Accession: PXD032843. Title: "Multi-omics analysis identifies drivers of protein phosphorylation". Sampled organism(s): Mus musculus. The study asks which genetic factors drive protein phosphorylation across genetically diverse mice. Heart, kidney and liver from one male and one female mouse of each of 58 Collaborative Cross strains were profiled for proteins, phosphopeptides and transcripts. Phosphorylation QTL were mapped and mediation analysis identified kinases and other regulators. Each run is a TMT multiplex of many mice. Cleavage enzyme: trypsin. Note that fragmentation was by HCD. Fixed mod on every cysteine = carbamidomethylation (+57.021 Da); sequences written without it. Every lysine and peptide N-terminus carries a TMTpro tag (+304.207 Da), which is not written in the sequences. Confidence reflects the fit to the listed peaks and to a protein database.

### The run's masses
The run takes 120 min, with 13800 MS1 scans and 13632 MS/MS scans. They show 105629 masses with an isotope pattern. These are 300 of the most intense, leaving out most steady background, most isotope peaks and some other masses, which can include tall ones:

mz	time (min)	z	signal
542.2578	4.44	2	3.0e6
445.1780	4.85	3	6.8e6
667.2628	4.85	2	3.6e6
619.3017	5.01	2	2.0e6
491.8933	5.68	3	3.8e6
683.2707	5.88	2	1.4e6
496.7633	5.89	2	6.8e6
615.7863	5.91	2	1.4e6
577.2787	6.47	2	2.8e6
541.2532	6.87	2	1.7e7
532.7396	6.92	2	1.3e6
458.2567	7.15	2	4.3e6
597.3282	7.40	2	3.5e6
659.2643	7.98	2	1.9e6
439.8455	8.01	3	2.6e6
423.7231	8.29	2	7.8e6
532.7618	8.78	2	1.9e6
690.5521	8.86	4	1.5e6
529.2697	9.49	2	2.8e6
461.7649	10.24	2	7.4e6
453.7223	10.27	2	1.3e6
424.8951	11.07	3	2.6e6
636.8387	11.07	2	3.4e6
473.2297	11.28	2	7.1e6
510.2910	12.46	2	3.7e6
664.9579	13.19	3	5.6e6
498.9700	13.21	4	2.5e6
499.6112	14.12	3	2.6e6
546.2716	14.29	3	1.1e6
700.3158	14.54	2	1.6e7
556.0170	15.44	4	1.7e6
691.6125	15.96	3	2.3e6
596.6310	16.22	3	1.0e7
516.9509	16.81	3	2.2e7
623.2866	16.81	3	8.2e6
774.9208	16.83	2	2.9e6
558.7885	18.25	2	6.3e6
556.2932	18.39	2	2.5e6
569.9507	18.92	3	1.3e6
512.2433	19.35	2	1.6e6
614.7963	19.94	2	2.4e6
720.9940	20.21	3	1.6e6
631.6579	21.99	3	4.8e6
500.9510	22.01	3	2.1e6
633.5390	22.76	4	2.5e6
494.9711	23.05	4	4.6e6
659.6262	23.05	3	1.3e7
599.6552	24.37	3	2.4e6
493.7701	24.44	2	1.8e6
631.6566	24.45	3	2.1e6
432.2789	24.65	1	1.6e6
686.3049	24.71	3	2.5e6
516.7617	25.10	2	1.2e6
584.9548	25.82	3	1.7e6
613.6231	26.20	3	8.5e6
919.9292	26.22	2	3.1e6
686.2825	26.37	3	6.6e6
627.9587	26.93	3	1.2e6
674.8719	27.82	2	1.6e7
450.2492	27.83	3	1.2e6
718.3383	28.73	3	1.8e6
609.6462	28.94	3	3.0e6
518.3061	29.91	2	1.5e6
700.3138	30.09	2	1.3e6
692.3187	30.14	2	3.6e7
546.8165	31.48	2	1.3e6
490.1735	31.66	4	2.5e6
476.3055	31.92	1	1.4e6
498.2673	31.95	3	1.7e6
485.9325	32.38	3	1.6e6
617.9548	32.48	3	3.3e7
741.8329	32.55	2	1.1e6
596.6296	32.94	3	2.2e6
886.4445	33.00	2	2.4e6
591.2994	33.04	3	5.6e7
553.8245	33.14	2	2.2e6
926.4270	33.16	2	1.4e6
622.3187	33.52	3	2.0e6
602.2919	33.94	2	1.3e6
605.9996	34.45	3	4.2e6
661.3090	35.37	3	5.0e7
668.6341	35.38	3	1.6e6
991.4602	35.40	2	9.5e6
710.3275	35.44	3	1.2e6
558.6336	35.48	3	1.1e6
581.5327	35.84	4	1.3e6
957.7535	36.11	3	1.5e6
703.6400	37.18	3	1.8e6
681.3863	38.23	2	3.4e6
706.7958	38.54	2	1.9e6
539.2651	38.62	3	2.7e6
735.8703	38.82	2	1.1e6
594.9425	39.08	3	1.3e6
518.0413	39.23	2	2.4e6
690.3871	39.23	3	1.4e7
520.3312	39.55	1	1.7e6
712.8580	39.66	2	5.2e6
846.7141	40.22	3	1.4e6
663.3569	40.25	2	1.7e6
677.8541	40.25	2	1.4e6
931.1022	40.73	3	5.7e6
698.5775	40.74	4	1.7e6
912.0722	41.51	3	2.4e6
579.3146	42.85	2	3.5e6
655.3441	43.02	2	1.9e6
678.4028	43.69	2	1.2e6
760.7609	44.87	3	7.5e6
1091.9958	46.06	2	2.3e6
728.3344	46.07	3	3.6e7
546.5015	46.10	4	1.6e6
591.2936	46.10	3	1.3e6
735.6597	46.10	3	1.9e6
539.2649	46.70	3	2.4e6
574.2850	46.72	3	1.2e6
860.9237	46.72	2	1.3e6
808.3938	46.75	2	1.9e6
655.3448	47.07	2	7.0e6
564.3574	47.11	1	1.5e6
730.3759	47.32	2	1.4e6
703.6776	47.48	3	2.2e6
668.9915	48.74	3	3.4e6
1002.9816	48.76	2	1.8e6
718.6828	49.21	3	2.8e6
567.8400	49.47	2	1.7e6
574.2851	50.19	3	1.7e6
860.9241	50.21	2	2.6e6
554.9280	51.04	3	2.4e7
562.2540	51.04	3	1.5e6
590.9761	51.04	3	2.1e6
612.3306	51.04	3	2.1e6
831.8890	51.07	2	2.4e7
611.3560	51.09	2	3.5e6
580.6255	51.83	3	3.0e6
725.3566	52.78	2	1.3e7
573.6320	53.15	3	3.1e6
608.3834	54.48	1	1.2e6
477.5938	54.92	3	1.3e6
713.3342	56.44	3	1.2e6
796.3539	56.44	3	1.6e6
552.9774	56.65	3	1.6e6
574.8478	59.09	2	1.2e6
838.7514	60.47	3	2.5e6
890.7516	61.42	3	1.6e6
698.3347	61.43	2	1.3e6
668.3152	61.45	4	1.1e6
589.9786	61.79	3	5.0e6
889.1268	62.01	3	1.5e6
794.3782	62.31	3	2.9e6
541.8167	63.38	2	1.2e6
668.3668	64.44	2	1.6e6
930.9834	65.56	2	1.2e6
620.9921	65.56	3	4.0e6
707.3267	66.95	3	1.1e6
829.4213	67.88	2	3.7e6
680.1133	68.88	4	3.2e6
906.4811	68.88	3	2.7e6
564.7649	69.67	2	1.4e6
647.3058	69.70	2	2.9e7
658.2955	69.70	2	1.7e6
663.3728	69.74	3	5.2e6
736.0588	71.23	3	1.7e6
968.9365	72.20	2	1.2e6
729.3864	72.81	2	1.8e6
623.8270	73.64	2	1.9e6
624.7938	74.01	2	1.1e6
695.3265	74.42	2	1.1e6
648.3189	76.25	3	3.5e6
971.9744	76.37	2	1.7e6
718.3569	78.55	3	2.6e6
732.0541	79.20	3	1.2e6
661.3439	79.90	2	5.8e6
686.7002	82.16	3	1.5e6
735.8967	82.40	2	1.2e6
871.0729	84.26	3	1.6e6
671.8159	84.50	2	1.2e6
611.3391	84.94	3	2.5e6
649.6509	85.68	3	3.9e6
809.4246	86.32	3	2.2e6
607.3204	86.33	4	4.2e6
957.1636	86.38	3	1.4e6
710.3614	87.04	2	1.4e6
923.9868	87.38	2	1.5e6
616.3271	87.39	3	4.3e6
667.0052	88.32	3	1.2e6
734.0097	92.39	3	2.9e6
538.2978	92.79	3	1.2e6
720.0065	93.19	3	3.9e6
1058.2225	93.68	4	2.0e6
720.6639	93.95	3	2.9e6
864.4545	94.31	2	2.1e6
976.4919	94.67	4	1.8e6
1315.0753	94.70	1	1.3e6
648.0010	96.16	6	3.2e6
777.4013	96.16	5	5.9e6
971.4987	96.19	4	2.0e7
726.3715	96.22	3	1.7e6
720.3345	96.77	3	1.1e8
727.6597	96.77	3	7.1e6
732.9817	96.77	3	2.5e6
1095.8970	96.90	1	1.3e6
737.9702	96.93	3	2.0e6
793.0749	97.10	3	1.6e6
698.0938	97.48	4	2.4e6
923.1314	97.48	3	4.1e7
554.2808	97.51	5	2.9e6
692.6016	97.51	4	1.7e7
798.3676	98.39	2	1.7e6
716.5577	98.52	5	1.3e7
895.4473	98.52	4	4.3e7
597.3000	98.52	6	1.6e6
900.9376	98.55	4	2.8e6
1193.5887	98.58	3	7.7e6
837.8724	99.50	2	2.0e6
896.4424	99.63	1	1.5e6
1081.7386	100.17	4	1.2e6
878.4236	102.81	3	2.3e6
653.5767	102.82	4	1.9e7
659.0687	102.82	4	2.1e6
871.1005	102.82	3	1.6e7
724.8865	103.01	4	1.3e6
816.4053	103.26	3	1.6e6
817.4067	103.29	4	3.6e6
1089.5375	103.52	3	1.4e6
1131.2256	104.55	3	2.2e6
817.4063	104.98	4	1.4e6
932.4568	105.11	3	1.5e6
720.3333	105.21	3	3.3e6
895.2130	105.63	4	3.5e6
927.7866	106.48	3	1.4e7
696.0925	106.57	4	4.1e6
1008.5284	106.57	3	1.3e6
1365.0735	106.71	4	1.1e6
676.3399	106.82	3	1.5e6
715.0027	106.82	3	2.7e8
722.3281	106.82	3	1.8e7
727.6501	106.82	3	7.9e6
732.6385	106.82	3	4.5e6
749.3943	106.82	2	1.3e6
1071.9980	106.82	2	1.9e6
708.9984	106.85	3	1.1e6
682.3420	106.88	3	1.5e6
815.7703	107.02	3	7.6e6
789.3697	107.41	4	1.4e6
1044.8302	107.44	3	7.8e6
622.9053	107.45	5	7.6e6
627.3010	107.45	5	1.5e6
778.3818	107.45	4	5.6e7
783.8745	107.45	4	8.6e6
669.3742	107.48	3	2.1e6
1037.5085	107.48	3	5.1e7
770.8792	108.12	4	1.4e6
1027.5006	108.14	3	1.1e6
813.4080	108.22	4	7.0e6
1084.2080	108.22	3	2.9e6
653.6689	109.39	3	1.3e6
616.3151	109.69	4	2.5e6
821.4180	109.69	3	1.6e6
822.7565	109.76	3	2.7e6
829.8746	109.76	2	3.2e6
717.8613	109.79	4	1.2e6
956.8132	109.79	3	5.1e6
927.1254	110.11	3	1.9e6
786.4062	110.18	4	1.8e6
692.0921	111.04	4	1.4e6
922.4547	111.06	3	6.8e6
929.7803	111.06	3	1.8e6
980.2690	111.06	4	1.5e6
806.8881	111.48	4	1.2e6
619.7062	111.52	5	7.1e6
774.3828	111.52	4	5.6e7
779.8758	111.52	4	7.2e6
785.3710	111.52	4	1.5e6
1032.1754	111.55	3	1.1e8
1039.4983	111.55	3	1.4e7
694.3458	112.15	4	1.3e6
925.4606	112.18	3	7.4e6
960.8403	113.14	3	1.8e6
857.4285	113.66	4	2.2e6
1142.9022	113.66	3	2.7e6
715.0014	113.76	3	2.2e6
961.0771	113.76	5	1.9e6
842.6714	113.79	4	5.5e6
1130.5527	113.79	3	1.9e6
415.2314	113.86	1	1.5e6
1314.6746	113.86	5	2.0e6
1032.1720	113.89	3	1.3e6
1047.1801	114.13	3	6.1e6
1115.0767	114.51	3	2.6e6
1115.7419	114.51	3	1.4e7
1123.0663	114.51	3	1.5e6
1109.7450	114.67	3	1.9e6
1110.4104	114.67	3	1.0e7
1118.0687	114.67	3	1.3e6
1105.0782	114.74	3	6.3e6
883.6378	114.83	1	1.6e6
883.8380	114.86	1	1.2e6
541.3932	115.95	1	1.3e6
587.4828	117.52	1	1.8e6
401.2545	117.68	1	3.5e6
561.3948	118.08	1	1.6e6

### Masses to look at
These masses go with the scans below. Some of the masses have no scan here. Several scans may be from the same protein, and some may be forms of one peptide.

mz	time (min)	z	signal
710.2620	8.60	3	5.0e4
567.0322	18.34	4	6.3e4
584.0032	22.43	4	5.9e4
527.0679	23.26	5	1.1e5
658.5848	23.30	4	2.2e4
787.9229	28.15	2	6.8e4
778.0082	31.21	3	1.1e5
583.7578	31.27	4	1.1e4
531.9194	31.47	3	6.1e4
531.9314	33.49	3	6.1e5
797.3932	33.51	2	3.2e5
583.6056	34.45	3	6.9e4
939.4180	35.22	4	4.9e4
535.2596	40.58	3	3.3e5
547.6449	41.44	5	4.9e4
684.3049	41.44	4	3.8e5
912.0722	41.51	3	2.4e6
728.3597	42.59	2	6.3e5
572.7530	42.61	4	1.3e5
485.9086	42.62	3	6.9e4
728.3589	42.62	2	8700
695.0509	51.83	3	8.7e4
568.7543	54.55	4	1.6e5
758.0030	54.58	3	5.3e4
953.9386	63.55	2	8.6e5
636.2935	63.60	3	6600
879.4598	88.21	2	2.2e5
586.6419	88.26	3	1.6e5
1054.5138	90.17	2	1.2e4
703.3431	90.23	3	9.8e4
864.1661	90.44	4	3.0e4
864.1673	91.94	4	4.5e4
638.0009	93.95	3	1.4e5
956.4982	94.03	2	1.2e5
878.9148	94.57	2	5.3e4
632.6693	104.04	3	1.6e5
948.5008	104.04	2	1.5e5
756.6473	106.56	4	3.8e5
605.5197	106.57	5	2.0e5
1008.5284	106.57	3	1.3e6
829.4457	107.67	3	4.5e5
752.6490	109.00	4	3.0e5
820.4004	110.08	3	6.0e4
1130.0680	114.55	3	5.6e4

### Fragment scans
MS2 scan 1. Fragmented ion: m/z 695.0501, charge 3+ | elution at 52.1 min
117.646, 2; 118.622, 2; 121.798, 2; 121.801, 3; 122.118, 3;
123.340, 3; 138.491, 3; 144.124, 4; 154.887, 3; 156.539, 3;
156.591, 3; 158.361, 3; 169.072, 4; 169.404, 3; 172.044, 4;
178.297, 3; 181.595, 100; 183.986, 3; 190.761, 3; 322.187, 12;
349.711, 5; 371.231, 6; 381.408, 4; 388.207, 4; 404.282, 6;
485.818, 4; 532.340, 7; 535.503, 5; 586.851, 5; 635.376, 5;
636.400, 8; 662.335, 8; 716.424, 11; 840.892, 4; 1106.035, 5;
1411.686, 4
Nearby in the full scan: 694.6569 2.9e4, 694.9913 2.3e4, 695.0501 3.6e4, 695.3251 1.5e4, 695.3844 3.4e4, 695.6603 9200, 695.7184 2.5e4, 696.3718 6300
Annotated peaks: 636.400 y3 | 586.851 y8^2 | 635.376 y9^2 | 404.282 b1 | 532.340 b2 | 716.424 b4-H3PO4
Likeliest peptide: VQTT[Phospho]PPPTIQGQK
ID confidence: 0.75
Close rivals: VQT[Phospho]TPPPTIQGQK (0.15)

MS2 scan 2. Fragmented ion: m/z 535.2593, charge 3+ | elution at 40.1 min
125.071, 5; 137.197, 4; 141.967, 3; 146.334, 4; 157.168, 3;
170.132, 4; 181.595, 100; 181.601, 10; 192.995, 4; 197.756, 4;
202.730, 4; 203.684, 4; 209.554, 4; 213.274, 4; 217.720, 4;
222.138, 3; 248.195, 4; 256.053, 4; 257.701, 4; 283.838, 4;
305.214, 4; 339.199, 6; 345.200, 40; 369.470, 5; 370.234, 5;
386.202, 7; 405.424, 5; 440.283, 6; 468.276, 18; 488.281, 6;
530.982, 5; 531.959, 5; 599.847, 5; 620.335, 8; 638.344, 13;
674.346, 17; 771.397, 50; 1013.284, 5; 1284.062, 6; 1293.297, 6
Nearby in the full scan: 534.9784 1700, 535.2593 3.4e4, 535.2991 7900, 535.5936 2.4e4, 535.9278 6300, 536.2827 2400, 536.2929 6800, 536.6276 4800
Annotated peaks: 488.281 y4 | 674.346 y6 | 771.397 y7 | 386.202 y7^2 | 468.276 b1 | 638.344 b3-H3PO4 | 440.283 a1 | 305.214 whole tag
Likeliest peptide: YST[Phospho]PPGEALER
ID confidence: 0.70
Close rivals: YS[Phospho]TPPGEALER (0.30)

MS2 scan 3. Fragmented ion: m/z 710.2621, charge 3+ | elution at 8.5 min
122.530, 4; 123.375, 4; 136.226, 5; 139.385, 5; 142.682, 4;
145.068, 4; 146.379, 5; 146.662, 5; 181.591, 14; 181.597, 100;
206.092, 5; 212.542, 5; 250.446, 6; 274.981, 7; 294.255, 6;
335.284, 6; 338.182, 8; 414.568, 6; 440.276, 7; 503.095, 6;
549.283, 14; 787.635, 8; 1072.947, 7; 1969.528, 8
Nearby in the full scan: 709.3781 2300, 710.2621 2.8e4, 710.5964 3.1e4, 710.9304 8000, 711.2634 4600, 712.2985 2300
Annotated peaks: 338.182 y2 | 549.283 b2
Likeliest peptide: EDENDDEDGDS[Phospho]GEYR
ID confidence: 0.55

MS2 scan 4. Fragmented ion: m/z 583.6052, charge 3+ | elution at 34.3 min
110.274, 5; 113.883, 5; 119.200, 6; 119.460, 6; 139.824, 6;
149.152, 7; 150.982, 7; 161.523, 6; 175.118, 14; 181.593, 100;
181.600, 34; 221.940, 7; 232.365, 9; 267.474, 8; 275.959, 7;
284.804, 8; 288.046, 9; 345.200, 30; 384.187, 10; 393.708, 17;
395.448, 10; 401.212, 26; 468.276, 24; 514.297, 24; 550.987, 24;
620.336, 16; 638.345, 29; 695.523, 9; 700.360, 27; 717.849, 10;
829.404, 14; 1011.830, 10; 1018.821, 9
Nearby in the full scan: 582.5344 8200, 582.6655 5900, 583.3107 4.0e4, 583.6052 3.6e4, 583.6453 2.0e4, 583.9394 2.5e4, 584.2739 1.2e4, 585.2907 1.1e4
Annotated peaks: 175.118 y1 | 401.212 y3 | 514.297 y4 | 700.360 y6 | 829.404 y7 | 468.276 b1 | 384.187 y3-NH3 | 638.345 b3-H3PO4
Likeliest peptide: YST[Phospho]PSEGEIPER
ID confidence: 0.55
Close rivals: YS[Phospho]TPSEGEIPER (0.25); YSTPS[Phospho]EGEIPER (0.20)

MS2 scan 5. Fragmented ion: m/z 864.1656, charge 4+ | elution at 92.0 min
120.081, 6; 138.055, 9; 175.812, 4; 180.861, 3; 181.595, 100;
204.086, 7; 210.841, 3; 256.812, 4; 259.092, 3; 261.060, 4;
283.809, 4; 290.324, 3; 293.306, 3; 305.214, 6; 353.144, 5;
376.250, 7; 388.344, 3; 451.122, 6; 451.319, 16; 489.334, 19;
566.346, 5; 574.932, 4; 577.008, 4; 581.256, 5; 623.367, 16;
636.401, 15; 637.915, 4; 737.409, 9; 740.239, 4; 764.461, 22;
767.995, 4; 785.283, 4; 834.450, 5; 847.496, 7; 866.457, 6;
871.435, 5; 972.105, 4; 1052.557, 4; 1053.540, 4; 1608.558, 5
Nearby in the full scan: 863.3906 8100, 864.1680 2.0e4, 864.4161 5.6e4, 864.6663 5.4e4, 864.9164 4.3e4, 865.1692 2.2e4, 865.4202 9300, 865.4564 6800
Annotated peaks: 451.319 y1 | 566.346 y2 | 623.367 y3 | 737.409 y4 | 866.457 y5 | 1052.557 y7 | 376.250 b1 | 489.334 b2 | 636.401 b3 | 764.461 b4 | 847.496 b5-H3PO4 | 120.081 F immonium | 305.214 whole tag
Likeliest peptide: ALFQT[Phospho]PSADVEEANVSETGASVENGDK
ID confidence: 0.60
Close rivals: ALFQTPSADVEEANVS[Phospho]ETGASVENGDK (0.10); ALFQTPS[Phospho]ADVEEANVSETGASVENGDK (0.10); ALFQTPSADVEEANVSET[Phospho]GASVENGDK (0.05)

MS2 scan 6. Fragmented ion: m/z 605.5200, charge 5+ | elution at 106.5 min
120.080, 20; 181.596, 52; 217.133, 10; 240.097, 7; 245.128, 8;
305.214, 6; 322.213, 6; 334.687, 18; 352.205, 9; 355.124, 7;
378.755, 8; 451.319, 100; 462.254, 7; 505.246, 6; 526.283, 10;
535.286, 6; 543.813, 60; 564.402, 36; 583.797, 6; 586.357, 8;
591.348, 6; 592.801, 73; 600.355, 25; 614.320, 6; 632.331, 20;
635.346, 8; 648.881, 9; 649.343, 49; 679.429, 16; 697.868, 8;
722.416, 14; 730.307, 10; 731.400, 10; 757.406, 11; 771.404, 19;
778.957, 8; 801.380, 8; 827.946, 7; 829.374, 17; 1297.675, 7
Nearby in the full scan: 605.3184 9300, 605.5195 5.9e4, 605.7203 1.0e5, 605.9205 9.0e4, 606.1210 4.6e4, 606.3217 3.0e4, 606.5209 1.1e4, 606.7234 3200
Annotated peaks: 451.319 y1 | 564.402 y2 | 679.429 y3 | 535.286 b6^2 | 592.801 b7^2 | 1297.675 b8 | 649.343 b8^2 | 697.868 b9^2 | 771.404 b10^2 | 827.946 b11^2 | 322.213 b3-H3PO4^2 | 378.755 b4-H3PO4^2 | 462.254 b5-H2O^2 | 526.283 b6-H2O^2 | 543.813 b7-H3PO4^2 | 583.797 b7-H2O^2 | 600.355 b8-H3PO4^2 | 648.881 b9-H3PO4^2 | 722.416 b10-H3PO4^2 | 778.957 b11-H3PO4^2 | 217.133 internal PF-CO | 245.128 internal PF | 505.246 internal PFLM[Oxidation] | 120.080 F immonium | 305.214 whole tag
Likeliest peptide: RLS[Phospho]LSQDLPFLM[Oxidation]TGEQQDLK
ID confidence: 0.98

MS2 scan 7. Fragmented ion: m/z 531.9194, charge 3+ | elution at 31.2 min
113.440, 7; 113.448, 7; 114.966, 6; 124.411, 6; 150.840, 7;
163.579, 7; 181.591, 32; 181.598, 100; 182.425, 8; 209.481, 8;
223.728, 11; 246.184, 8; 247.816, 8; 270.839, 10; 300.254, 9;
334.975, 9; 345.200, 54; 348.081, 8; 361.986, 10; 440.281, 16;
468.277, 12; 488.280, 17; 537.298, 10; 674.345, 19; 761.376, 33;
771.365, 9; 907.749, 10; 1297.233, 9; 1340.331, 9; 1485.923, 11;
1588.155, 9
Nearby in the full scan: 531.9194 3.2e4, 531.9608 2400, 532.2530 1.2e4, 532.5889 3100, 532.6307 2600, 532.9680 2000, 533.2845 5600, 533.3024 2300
Annotated peaks: 488.280 y4 | 674.345 y6 | 761.376 y7 | 468.277 b1 | 537.298 b2-H3PO4 | 440.281 a1
Likeliest peptide: YS[Phospho]TPSGEALER
ID confidence: 0.65
Close rivals: YST[Phospho]PSGEALER (0.30)

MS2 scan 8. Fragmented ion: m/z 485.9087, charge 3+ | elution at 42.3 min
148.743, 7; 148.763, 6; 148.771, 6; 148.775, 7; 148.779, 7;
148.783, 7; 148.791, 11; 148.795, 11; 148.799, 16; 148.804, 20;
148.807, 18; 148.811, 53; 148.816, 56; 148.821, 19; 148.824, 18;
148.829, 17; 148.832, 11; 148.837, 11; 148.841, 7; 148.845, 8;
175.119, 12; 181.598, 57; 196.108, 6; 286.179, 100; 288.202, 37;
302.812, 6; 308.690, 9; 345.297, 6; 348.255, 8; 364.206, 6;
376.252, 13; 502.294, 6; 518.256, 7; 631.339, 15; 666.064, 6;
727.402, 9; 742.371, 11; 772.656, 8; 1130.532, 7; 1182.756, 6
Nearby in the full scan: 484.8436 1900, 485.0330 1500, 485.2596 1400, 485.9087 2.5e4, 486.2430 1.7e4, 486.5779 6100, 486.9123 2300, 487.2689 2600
Annotated peaks: 175.119 y1 | 288.202 y2 | 518.256 y4 | 631.339 y5 | 376.252 b1 | 742.371 y6-NH3 | 502.294 b3-H3PO4 | 727.402 b5-H3PO4 | 348.255 a1
Likeliest peptide: AGS[Phospho]PQLDDIR
ID confidence: 0.99

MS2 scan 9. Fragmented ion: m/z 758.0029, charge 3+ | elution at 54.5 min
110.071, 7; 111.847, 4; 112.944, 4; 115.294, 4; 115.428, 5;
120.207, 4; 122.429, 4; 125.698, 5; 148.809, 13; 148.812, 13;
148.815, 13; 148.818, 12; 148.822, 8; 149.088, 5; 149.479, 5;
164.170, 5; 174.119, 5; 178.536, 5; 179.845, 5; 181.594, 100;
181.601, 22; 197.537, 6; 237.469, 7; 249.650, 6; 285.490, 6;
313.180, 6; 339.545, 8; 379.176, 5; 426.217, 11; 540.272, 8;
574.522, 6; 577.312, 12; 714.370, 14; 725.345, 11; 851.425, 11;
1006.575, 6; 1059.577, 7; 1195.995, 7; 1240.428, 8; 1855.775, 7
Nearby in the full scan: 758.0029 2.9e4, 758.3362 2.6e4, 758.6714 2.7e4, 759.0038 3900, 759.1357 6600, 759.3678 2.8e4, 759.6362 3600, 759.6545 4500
Annotated peaks: 577.312 y5 | 714.370 y6 | 851.425 y7 | 426.217 y7^2 | 540.272 y9^2 | 725.345 parent-H3PO4^3 | 110.071 H immonium
Likeliest peptide: GAFS[Phospho]DSEDIDHHSLMAR
ID confidence: 0.60
Close rivals: GAFSDS[Phospho]EDIDHHSLMAR (0.30)

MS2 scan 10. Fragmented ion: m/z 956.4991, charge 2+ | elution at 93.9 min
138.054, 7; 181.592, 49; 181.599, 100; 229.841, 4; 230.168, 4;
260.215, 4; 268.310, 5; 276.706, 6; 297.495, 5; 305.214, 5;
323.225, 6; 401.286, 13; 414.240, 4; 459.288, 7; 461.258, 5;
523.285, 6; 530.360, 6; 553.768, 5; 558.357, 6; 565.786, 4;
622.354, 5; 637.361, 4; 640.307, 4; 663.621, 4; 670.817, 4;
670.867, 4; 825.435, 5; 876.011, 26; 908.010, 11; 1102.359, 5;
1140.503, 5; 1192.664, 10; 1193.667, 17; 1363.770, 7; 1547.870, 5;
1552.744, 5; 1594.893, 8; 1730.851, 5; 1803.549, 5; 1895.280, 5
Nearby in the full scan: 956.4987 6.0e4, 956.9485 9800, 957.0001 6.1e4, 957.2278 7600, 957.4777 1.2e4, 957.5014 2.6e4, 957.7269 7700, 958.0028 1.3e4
Annotated peaks: 401.286 y3 | 523.285 b2 | 622.354 b3 | 1192.664 y11-H3PO4 | 459.288 b2-CH4SO | 558.357 b3-CH4SO | 305.214 whole tag
Likeliest peptide: M[Oxidation]AVPIS[Phospho]VSNPDLLR
ID confidence: 0.35
Close rivals: M[Oxidation]AVPISVS[Phospho]NPDLLR (0.25)

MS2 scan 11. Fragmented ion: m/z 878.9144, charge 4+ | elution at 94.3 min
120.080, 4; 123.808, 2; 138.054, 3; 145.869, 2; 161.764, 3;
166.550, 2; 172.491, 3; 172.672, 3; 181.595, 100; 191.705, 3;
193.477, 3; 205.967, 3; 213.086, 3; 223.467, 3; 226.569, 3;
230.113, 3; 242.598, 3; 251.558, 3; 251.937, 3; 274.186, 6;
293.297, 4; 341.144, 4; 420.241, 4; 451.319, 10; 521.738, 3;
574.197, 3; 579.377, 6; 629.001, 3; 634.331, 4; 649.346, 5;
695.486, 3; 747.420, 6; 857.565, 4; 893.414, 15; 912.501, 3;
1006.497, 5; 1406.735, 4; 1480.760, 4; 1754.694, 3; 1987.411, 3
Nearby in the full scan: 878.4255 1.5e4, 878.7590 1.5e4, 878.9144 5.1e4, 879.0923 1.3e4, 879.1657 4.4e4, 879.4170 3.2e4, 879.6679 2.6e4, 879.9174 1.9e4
Annotated peaks: 451.319 y1 | 579.377 y2 | 649.346 b4 | 893.414 b6 | 1006.497 b7 | 120.080 F immonium
Likeliest peptide: ATGDEDLQTENS[Phospho]PDQETFLEESLQK
ID confidence: 0.30
Close rivals: ATGDEDLQTENSPDQETFLEES[Phospho]LQK (0.20)

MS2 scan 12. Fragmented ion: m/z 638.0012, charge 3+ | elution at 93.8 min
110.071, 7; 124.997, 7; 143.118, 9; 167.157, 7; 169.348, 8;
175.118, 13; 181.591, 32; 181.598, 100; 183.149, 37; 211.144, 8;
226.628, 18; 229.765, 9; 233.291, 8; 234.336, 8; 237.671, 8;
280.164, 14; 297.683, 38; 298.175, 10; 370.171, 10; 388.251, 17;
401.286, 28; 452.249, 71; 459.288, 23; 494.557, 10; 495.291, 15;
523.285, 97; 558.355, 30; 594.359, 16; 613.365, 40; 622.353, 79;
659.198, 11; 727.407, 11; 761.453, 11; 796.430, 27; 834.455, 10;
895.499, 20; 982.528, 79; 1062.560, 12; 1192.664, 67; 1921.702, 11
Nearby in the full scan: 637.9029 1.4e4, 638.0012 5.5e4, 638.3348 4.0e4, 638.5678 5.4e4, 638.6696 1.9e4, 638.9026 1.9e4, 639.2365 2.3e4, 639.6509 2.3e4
Annotated peaks: 175.118 y1 | 401.286 y3 | 613.365 y5 | 727.407 y6 | 452.249 b1 | 523.285 b2 | 622.353 b3 | 796.430 y7-H3PO4 | 895.499 y8-H3PO4 | 982.528 y9-H3PO4 | 1192.664 y11-H3PO4 | 459.288 b2-CH4SO | 558.355 b3-CH4SO | 495.291 a2 | 594.359 a3 | 183.149 internal PI-CO | 211.144 internal PI | 280.164 internal PIS-H2O | 298.175 internal PIS
Likeliest peptide: M[Oxidation]AVPISVS[Phospho]NPDLLR
ID confidence: 0.98

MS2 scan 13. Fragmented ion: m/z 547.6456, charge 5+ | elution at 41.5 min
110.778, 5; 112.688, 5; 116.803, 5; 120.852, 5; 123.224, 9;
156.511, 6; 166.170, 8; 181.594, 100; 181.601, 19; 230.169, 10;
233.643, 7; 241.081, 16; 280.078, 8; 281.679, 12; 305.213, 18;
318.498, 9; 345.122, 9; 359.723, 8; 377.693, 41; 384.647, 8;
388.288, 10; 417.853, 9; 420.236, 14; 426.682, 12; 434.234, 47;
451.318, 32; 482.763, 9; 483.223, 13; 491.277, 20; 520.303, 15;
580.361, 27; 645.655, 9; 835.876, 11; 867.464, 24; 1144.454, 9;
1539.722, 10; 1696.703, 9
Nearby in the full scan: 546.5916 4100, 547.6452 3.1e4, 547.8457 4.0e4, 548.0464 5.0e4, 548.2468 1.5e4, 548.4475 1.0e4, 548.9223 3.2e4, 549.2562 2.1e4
Annotated peaks: 451.318 y1 | 580.361 y2 | 491.277 b2 | 426.682 b5^2 | 483.223 b6^2 | 281.679 y2-H2O^2 | 377.693 b5-H3PO4^2 | 867.464 b6-H3PO4 | 434.234 b6-H3PO4^2 | 482.763 b7-H3PO4^2 | 520.303 a3 | 305.213 whole tag
Likeliest peptide: EGGHS[Phospho]LPMSQEDDEEEEK
ID confidence: 0.90

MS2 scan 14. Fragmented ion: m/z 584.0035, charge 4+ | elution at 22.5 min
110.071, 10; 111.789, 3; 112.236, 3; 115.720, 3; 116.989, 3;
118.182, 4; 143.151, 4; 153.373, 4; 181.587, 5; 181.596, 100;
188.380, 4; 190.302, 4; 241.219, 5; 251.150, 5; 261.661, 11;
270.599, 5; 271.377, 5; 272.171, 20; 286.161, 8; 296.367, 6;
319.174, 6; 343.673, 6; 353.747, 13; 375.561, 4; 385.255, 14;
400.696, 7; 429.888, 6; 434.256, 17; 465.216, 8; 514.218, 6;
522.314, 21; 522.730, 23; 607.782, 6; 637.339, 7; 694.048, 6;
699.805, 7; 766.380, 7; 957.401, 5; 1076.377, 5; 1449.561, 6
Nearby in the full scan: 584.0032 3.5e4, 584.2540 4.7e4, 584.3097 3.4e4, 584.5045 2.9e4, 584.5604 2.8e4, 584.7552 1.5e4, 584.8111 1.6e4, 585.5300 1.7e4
Annotated peaks: 272.171 y2 | 385.255 y3 | 522.314 y4 | 261.661 y4^2 | 637.339 y5 | 319.174 y5^2 | 766.380 y6 | 434.256 b1 | 286.161 b2^2 | 343.673 b3^2 | 400.696 b4^2 | 465.216 b5^2 | 522.730 b6^2 | 607.782 b8^2 | 514.218 b6-NH3^2 | 699.805 b10-H3PO4^2 | 251.150 internal HL | 110.071 H immonium
Likeliest peptide: EHDNEDLGDS[Phospho]AEN[Deamidated]HLPR
ID confidence: 0.90

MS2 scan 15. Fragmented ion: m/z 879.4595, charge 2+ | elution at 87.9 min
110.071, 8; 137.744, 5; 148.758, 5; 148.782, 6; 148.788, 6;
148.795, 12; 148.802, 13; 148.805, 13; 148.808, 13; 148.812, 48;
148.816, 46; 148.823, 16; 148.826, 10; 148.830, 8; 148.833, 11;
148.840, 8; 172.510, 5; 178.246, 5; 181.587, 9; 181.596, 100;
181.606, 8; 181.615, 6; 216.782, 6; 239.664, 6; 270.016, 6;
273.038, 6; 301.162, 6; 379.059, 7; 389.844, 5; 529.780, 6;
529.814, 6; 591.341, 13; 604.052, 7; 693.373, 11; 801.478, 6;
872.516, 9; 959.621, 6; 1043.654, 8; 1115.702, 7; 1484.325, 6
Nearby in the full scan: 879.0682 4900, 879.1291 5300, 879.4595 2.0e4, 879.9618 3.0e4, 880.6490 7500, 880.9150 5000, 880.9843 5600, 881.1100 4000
Annotated peaks: 591.341 b3 | 801.478 b5 | 872.516 b6 | 110.071 H immonium
Likeliest peptide: SQAPLAPIHT[Phospho]PEL
ID confidence: 0.90

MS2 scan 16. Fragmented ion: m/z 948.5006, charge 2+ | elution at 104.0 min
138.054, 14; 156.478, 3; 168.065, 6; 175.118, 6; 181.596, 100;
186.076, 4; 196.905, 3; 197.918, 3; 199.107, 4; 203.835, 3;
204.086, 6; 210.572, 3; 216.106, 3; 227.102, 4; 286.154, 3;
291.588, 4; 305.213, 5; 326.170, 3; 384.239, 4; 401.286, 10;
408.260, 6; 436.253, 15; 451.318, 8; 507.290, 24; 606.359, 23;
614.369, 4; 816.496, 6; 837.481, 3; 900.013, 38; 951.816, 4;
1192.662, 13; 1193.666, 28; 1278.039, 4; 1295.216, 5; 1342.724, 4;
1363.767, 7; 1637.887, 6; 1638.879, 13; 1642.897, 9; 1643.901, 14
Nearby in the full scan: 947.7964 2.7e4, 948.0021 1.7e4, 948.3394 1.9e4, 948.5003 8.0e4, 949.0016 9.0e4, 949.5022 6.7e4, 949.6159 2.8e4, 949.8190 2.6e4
Annotated peaks: 175.118 y1 | 401.286 y3 | 436.253 b1 | 507.290 b2 | 606.359 b3 | 816.496 b5 | 1192.662 y11-H3PO4 | 408.260 a1 | 326.170 internal PDL | 305.213 whole tag
Likeliest peptide: MAVPIS[Phospho]VSNPDLLR
ID confidence: 0.45
Close rivals: MAVPISVS[Phospho]NPDLLR (0.40)

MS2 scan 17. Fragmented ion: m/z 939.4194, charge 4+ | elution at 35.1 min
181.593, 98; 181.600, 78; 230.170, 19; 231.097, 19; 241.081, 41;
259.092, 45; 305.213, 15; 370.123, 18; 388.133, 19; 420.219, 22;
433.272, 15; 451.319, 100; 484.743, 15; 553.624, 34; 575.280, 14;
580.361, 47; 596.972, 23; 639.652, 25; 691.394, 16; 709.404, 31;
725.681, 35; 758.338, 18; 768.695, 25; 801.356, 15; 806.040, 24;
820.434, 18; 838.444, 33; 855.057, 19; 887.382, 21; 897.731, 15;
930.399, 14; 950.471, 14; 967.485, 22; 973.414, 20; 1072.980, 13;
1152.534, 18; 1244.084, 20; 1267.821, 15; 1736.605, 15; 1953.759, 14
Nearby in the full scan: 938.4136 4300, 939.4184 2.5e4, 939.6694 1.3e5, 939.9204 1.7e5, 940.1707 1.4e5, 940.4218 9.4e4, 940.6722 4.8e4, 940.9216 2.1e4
Annotated peaks: 451.319 y1 | 580.361 y2 | 709.404 y3 | 838.444 y4 | 433.272 b1 | 758.338 b13^3 | 801.356 b14^3 | 887.382 b16^3 | 930.399 b17^3 | 691.394 y3-H2O | 820.434 y4-H2O | 420.219 b5-H3PO4^2 | 484.743 b6-H3PO4^2 | 1152.534 b14-H3PO4^2 | 370.123 internal EEE-H2O | 388.133 internal EEE | 305.213 whole tag
Likeliest peptide: QAHS[Phospho]EEEKEEEEEEEEEQEEEK
ID confidence: 0.99

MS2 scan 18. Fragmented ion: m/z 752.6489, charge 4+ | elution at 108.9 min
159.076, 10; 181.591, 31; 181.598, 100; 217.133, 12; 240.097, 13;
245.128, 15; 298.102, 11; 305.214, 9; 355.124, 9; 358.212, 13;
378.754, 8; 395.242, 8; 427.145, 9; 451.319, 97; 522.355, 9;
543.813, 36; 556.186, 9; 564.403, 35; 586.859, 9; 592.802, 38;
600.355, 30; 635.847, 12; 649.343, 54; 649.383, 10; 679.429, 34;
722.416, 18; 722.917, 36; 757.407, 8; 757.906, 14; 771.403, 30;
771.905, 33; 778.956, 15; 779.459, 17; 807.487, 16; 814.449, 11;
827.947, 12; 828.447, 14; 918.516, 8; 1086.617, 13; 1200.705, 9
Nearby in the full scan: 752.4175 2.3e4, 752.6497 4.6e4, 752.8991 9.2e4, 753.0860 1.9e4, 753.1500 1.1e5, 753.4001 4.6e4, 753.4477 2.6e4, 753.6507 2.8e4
Relative to scan 6, this peptide measures about 16.00 Da lighter. Recurring here: scan 6's b7^2, b8^2, b10^2, b11^2, y1, y2 and y3.
Annotated peaks: 451.319 y1 | 564.403 y2 | 679.429 y3 | 807.487 y4 | 592.802 b7^2 | 649.343 b8^2 | 771.403 b10^2 | 827.947 b11^2 | 395.242 y4-H2O^2 | 918.516 y5-NH3 | 378.754 b4-H3PO4^2 | 1086.617 b7-H3PO4 | 543.813 b7-H3PO4^2 | 600.355 b8-H3PO4^2 | 722.416 b10-H3PO4^2 | 778.956 b11-H3PO4^2 | 159.076 internal TG | 217.133 internal PF-CO | 245.128 internal PF | 358.212 internal LPF | 305.214 whole tag | 771.905 b10^2 iso1 | 779.459 b11-H3PO4^2 iso1 | 828.447 b11^2 iso1
Likeliest peptide: RLS[Phospho]LSQDLPFLMTGEQQDLK
ID confidence: 0.75
Close rivals: RLSLS[Phospho]QDLPFLMTGEQQDLK (0.15)

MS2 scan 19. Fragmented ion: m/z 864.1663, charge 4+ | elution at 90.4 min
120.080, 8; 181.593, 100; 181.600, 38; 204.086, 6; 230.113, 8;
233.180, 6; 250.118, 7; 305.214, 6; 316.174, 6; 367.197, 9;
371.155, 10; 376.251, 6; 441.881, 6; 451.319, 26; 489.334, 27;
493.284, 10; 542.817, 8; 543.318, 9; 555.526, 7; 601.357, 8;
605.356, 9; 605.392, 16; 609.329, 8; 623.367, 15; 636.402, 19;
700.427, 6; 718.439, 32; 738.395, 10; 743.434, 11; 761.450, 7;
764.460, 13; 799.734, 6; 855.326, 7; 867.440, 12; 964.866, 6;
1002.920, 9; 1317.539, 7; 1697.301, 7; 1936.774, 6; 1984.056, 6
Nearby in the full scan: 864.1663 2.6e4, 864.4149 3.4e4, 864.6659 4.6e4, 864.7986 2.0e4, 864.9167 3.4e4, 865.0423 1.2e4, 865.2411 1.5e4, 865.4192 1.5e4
Annotated peaks: 451.319 y1 | 623.367 y3 | 376.251 b1 | 489.334 b2 | 636.402 b3 | 764.460 b4 | 605.356 y3-H2O | 230.113 internal TGA | 371.155 internal PSAD | 120.080 F immonium | 305.214 whole tag
Likeliest peptide: ALFQT[Phospho]PSADVEEANVSETGASVENGDK
ID confidence: 0.55
Close rivals: ALFQTPS[Phospho]ADVEEANVSETGASVENGDK (0.05)

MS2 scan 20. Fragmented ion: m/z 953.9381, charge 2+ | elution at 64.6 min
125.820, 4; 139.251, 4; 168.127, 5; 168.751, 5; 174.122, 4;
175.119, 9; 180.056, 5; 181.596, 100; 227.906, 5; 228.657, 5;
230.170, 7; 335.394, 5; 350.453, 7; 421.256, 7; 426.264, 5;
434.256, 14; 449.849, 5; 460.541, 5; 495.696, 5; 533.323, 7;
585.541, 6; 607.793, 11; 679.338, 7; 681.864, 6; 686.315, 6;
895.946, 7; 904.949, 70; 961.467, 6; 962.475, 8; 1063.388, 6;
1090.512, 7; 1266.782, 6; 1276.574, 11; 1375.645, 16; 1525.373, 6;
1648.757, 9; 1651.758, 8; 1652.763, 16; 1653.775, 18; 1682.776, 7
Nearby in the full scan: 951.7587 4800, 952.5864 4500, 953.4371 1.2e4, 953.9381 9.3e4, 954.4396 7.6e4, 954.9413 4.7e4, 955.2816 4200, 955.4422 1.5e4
Annotated peaks: 175.119 y1 | 421.256 y3 | 679.338 y5 | 434.256 b1 | 533.323 b2 | 962.475 b6 | 961.467 y8-H3PO4 | 1090.512 y9-H3PO4 | 1276.574 y11-H3PO4 | 1375.645 y12-H3PO4 | 904.949 parent-H3PO4^2
Likeliest peptide: EVGEENVS[Phospho]EEVFR
ID confidence: 0.99

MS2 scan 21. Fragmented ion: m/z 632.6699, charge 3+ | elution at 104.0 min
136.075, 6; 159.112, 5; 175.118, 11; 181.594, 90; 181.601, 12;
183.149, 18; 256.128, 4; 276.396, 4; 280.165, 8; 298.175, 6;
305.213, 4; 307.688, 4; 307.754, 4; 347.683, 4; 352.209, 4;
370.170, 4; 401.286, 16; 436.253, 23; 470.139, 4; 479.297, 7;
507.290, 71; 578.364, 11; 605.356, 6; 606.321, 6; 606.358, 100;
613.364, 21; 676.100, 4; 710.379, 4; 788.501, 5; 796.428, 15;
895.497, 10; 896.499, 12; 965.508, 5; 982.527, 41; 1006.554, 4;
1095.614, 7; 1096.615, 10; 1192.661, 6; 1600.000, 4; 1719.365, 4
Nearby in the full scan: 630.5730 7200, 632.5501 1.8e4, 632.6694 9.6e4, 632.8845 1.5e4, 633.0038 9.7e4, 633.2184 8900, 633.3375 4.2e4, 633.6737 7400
Against scan 12, the neutral mass is about 15.99 Da lighter. Shared peaks include scan 12's y1, y3 and y5. Shifted by that mass: that scan's b1 to 436.253, b2 to 507.290, b3 to 606.358.
Annotated peaks: 175.118 y1 | 401.286 y3 | 613.364 y5 | 436.253 b1 | 507.290 b2 | 606.358 b3 | 710.379 y6-NH3 | 796.428 y7-H3PO4 | 895.497 y8-H3PO4 | 982.527 y9-H3PO4 | 1095.614 y10-H3PO4 | 1192.661 y11-H3PO4 | 479.297 a2 | 578.364 a3 | 280.165 internal PIS-H2O | 298.175 internal PIS | 305.213 whole tag
Likeliest peptide: MAVPISVS[Phospho]NPDLLR
ID confidence: 0.99

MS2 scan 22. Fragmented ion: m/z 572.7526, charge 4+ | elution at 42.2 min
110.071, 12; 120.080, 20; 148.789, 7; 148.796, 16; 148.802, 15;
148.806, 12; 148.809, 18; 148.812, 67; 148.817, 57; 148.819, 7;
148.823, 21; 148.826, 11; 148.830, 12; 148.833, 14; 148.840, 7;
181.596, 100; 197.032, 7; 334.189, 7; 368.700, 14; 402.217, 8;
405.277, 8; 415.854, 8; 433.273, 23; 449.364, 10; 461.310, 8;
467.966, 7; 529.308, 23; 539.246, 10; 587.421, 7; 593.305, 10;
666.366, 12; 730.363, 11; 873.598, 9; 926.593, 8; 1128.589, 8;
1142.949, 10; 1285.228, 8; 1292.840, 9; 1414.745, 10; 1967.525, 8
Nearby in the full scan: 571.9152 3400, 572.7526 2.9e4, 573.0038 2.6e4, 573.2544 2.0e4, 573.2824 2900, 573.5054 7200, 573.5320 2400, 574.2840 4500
Annotated peaks: 593.305 y5 | 730.363 y6 | 433.273 b2 | 529.308 y5-CH4SO | 666.366 y6-CH4SO | 405.277 a2 | 110.071 H immonium | 120.080 F immonium
Likeliest peptide: GAFSDS[Phospho]EDIDHHSLM[Oxidation]AR
ID confidence: 0.45
Close rivals: GAFS[Phospho]DSEDIDHHSLM[Oxidation]AR (0.15)

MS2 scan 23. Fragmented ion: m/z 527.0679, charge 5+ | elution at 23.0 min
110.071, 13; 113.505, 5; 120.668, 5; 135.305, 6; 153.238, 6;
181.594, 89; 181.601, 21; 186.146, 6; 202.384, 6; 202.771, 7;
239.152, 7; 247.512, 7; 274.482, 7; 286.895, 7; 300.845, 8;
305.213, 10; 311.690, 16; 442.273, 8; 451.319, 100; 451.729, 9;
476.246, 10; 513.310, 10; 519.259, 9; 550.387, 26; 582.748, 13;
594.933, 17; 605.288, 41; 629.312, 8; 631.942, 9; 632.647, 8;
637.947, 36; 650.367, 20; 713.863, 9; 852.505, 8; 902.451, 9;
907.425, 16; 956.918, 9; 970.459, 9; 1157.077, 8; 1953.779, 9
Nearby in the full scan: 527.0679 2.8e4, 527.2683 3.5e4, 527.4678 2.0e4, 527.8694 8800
Annotated peaks: 451.319 y1 | 550.387 y2 | 442.273 b1 | 513.310 b2 | 650.367 b3 | 902.451 b5 | 451.729 b5^2 | 594.933 b12^3 | 637.947 b13^3 | 713.863 b10-H3PO4^2 | 907.425 b13-H3PO4^2 | 110.071 H immonium | 305.213 whole tag
Likeliest peptide: HAHHDLGRES[Phospho]EEEVAVK
ID confidence: 0.99

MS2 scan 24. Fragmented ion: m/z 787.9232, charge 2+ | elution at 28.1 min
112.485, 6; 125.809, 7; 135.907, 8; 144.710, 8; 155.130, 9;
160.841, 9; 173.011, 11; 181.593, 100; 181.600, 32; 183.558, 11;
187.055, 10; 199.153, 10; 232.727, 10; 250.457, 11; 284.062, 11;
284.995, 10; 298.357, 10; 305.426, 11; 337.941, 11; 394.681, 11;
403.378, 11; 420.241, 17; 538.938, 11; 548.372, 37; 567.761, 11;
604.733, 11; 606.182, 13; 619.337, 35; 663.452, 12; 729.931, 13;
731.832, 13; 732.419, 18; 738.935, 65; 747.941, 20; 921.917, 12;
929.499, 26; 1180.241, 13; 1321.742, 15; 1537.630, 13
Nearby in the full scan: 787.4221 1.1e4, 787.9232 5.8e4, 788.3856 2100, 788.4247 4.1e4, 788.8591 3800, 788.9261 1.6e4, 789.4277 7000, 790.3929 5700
Annotated peaks: 548.372 y2 | 420.241 b1 | 619.337 b3 | 732.419 b4 | 929.499 b6-H3PO4 | 738.935 parent-H3PO4^2
Likeliest peptide: DQAIQS[Phospho]PK
ID confidence: 0.65

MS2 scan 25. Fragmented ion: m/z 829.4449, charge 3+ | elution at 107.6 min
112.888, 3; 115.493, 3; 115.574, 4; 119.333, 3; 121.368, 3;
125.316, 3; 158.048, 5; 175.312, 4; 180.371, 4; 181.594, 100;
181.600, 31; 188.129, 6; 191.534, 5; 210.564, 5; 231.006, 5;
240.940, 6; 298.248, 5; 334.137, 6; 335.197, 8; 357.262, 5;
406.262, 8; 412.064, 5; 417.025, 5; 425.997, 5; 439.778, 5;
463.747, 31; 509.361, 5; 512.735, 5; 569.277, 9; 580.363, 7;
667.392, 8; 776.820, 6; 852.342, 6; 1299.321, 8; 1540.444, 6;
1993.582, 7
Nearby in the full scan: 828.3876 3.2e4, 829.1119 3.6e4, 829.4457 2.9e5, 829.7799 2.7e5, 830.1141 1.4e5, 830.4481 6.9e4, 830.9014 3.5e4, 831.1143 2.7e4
Annotated peaks: 580.363 y2 | 667.392 y3 | 406.262 b1
Likeliest peptide: TPS[Phospho]PQEIVLEVELSEK
ID confidence: 0.60

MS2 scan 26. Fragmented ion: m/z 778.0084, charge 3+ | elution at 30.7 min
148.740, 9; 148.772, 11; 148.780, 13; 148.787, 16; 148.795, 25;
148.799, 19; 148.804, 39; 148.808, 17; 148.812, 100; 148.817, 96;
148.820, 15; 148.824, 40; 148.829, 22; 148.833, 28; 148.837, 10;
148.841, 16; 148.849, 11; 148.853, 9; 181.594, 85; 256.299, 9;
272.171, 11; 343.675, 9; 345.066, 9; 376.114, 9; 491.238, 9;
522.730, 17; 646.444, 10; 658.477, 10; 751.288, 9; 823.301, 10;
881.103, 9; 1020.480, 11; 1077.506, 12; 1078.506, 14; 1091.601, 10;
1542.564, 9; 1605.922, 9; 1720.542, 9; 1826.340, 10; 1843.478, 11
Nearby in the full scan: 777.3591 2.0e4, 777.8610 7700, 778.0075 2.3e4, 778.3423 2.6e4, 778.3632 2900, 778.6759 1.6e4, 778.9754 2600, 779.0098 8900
Relative to scan 14, this peptide measures about 0.98 Da lighter. Recurring here: scan 14's b3^2, b6^2 and y2.
Annotated peaks: 272.171 y2 | 343.675 b3^2 | 522.730 b6^2 | 1020.480 y9-H3PO4 | 1077.506 y10-H3PO4 | 1078.506 y10-H3PO4 iso1
Likeliest peptide: EHDNEDLGDS[Phospho]AENHLPR
ID confidence: 0.90

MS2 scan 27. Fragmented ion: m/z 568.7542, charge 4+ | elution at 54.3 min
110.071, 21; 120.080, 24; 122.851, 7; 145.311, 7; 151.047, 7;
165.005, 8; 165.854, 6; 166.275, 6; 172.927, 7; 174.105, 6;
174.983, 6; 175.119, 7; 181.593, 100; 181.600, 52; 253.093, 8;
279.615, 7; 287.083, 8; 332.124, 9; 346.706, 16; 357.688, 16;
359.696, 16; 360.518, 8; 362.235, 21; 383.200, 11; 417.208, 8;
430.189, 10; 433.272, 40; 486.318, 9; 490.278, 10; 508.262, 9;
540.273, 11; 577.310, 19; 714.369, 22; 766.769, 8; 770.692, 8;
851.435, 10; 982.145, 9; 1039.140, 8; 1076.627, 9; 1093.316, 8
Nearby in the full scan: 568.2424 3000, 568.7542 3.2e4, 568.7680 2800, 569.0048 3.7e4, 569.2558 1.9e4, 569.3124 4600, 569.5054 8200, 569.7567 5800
Annotated peaks: 175.119 y1 | 490.278 y4 | 577.310 y5 | 714.369 y6 | 357.688 y6^2 | 851.435 y7 | 540.273 y9^2 | 360.518 y9^3 | 362.235 b1 | 433.272 b2 | 417.208 y7-H2O^2 | 110.071 H immonium | 120.080 F immonium
Likeliest peptide: GAFS[Phospho]DSEDIDHHSLMAR
ID confidence: 0.55
Close rivals: GAFSDS[Phospho]EDIDHHSLMAR (0.45)

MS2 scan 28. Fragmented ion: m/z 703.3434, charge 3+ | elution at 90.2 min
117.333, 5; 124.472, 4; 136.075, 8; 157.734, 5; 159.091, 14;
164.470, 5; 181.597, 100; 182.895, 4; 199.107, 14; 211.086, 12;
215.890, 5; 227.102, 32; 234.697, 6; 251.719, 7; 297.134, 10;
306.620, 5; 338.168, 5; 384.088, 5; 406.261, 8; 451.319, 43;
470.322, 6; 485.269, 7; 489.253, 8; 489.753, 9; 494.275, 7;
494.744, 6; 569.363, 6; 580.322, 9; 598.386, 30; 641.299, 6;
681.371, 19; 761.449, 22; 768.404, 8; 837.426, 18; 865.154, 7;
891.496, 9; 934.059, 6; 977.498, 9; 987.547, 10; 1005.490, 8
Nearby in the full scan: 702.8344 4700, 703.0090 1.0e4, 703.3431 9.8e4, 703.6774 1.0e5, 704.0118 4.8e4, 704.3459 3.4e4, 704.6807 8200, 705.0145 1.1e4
Annotated peaks: 451.319 y1 | 598.386 y2 | 761.449 y3 | 987.547 y5 | 494.275 y5^2 | 406.261 b1 | 580.322 b3 | 681.371 b4 | 768.404 b5 | 485.269 y5-H2O^2 | 837.426 b6-H3PO4 | 136.075 Y immonium | 159.091 W immonium
Likeliest peptide: TSSTSS[Phospho]WPEYFK
ID confidence: 0.90
Close rivals: TSSTS[Phospho]SWPEYFK (0.05)

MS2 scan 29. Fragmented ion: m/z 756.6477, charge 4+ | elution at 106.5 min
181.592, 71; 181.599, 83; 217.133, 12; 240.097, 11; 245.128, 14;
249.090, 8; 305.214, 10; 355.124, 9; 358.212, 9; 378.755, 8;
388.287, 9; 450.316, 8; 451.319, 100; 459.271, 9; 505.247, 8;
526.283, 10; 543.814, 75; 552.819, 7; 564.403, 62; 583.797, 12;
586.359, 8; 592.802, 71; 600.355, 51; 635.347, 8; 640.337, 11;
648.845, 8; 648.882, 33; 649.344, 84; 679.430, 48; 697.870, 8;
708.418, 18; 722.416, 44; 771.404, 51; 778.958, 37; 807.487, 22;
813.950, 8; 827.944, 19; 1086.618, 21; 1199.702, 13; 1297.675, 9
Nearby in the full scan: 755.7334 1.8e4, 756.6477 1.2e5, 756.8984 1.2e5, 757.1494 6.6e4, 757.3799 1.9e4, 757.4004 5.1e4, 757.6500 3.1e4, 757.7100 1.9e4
Same neutral mass as scan 6, in a different charge state and at about the same time. The peaks in common include scan 6's b8, b8^2, b9^2, b10^2, b11^2, y1, y2 and y3.
Annotated peaks: 451.319 y1 | 564.403 y2 | 679.430 y3 | 807.487 y4 | 592.802 b7^2 | 1297.675 b8 | 649.344 b8^2 | 697.870 b9^2 | 771.404 b10^2 | 827.944 b11^2 | 459.271 y5-H2O^2 | 378.755 b4-H3PO4^2 | 526.283 b6-H2O^2 | 1086.618 b7-H3PO4 | 543.814 b7-H3PO4^2 | 583.797 b7-H2O^2 | 1199.702 b8-H3PO4 | 600.355 b8-H3PO4^2 | 640.337 b8-H2O^2 | 648.882 b9-H3PO4^2 | 722.416 b10-H3PO4^2 | 778.958 b11-H3PO4^2 | 217.133 internal PF-CO | 245.128 internal PF | 249.090 internal M[Oxidation]T | 358.212 internal LPF | 505.247 internal PFLM[Oxidation] | 305.214 whole tag
Likeliest peptide: RLS[Phospho]LSQDLPFLM[Oxidation]TGEQQDLK
ID confidence: 0.70
Close rivals: RLSLS[Phospho]QDLPFLM[Oxidation]TGEQQDLK (0.25)

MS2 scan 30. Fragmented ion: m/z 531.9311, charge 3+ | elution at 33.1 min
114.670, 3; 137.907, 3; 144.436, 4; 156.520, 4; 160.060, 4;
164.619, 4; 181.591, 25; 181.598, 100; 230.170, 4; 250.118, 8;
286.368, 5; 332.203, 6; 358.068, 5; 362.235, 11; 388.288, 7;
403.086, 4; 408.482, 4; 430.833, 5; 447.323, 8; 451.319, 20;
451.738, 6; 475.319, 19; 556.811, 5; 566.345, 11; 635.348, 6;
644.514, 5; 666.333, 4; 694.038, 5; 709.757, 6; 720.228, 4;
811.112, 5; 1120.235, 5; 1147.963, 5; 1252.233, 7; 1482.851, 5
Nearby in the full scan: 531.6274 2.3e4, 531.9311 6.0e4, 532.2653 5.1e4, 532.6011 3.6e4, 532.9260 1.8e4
Annotated peaks: 451.319 y1 | 566.345 y2 | 332.203 y3^2 | 362.235 b1 | 475.319 b2 | 635.348 b3 | 447.323 a2
Likeliest peptide: GICES[Phospho]PDK
ID confidence: 0.99

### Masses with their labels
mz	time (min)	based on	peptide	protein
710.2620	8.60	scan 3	EDENDDEDGDS[Phospho]GEYR (uncertain)	Hrc, if the peptide is right
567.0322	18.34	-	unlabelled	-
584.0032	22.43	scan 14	EHDNEDLGDS[Phospho]AEN[Deamidated]HLPR	Hrc
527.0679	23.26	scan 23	HAHHDLGRES[Phospho]EEEVAVK	Hrc
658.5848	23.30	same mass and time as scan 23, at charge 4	HAHHDLGRES[Phospho]EEEVAVK	Hrc
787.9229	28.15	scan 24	DQAIQS[Phospho]PK (uncertain)	Ttn, if the peptide is right
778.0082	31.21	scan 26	EHDNEDLGDS[Phospho]AENHLPR	Hrc
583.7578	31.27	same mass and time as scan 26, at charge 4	EHDNEDLGDS[Phospho]AENHLPR	Hrc
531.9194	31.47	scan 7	YS[Phospho]TPSGEALER (site uncertain)	Ttn
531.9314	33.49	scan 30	GICES[Phospho]PDK	Ttn
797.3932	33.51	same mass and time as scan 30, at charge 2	GICES[Phospho]PDK	Ttn
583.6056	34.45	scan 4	YST[Phospho]PSEGEIPER (site uncertain)	Ttn
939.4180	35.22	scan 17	QAHS[Phospho]EEEKEEEEEEEEEQEEEK	a variant or close relative of Hrc
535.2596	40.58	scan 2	YST[Phospho]PPGEALER (site uncertain)	Ttn (or a close relative)
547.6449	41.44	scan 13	EGGHS[Phospho]LPMSQEDDEEEEK	Hrc
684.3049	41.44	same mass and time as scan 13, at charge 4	EGGHS[Phospho]LPMSQEDDEEEEK	Hrc
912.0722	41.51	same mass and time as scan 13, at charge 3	EGGHS[Phospho]LPMSQEDDEEEEK	Hrc
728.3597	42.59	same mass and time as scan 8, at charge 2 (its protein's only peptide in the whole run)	AGS[Phospho]PQLDDIR	Eif2b5 (rests on one peptide)
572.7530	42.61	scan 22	GAFSDS[Phospho]EDIDHHSLM[Oxidation]AR (only a guess)	Ttn, if the peptide is right
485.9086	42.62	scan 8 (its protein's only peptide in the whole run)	AGS[Phospho]PQLDDIR	Eif2b5 (rests on one peptide)
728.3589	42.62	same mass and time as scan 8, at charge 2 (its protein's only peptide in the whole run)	AGS[Phospho]PQLDDIR	Eif2b5 (rests on one peptide)
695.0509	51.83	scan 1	VQTT[Phospho]PPPTIQGQK (site uncertain)	Aak1
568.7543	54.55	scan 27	GAFS[Phospho]DSEDIDHHSLMAR (site uncertain)	Ttn
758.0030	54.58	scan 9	GAFS[Phospho]DSEDIDHHSLMAR (site uncertain)	Ttn
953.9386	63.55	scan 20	EVGEENVS[Phospho]EEVFR	Hrc
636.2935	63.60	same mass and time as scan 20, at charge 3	EVGEENVS[Phospho]EEVFR	Hrc
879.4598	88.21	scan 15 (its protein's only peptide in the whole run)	SQAPLAPIHT[Phospho]PEL	Popdc2 (rests on one peptide)
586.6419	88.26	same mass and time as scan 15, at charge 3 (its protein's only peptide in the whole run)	SQAPLAPIHT[Phospho]PEL	Popdc2 (rests on one peptide)
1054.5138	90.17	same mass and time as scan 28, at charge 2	TSSTSS[Phospho]WPEYFK (site uncertain)	Ttn
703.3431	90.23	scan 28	TSSTSS[Phospho]WPEYFK (site uncertain)	Ttn
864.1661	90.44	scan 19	ALFQT[Phospho]PSADVEEANVSETGASVENGDK (uncertain)	Ttn, if the peptide is right
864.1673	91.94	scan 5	ALFQT[Phospho]PSADVEEANVSETGASVENGDK (site uncertain)	Ttn
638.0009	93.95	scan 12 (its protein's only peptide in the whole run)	M[Oxidation]AVPISVS[Phospho]NPDLLR	Acacb (rests on one peptide)
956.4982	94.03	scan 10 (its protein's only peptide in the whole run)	M[Oxidation]AVPIS[Phospho]VSNPDLLR (only a guess)	Acacb, if the peptide is right (rests on one peptide)
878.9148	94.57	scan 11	ATGDEDLQTENS[Phospho]PDQETFLEESLQK (only a guess)	Ttn, if the peptide is right
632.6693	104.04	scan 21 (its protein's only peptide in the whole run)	MAVPISVS[Phospho]NPDLLR	Acacb (rests on one peptide)
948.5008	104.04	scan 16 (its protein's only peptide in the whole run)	MAVPIS[Phospho]VSNPDLLR (site uncertain)	Acacb (rests on one peptide)
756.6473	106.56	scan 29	RLS[Phospho]LSQDLPFLM[Oxidation]TGEQQDLK (site uncertain)	Ttn
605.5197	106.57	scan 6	RLS[Phospho]LSQDLPFLM[Oxidation]TGEQQDLK	Ttn
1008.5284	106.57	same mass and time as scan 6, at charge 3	RLS[Phospho]LSQDLPFLM[Oxidation]TGEQQDLK	Ttn
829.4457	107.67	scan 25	TPS[Phospho]PQEIVLEVELSEK (uncertain)	Ttn (or a close relative), if the peptide is right
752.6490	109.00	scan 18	RLS[Phospho]LSQDLPFLMTGEQQDLK (site uncertain)	Ttn
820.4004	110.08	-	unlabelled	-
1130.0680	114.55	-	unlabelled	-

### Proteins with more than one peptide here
- Scans 2, 4, 5, 6, 7, 9, 18, 27, 28, 29 and 30: 8 peptides of Isoform 3 of Titin (Ttn, A2ASS6-3). These scans cover residues 3429-3445, 3451-3462, 3823-3830, 4635-4661, 4718-4737 and 4921-4954 of its 5508 residues. 1 of the peptides could also come from a close relative. Scans 11, 19, 22, 24 and 25 may belong here too.
- Scans 13, 14, 17, 20, 23 and 26: 5 peptides of Histidine rich calcium binding protein (Hrc, G5E8J6) or of its close relatives. Scan 3 may belong here too.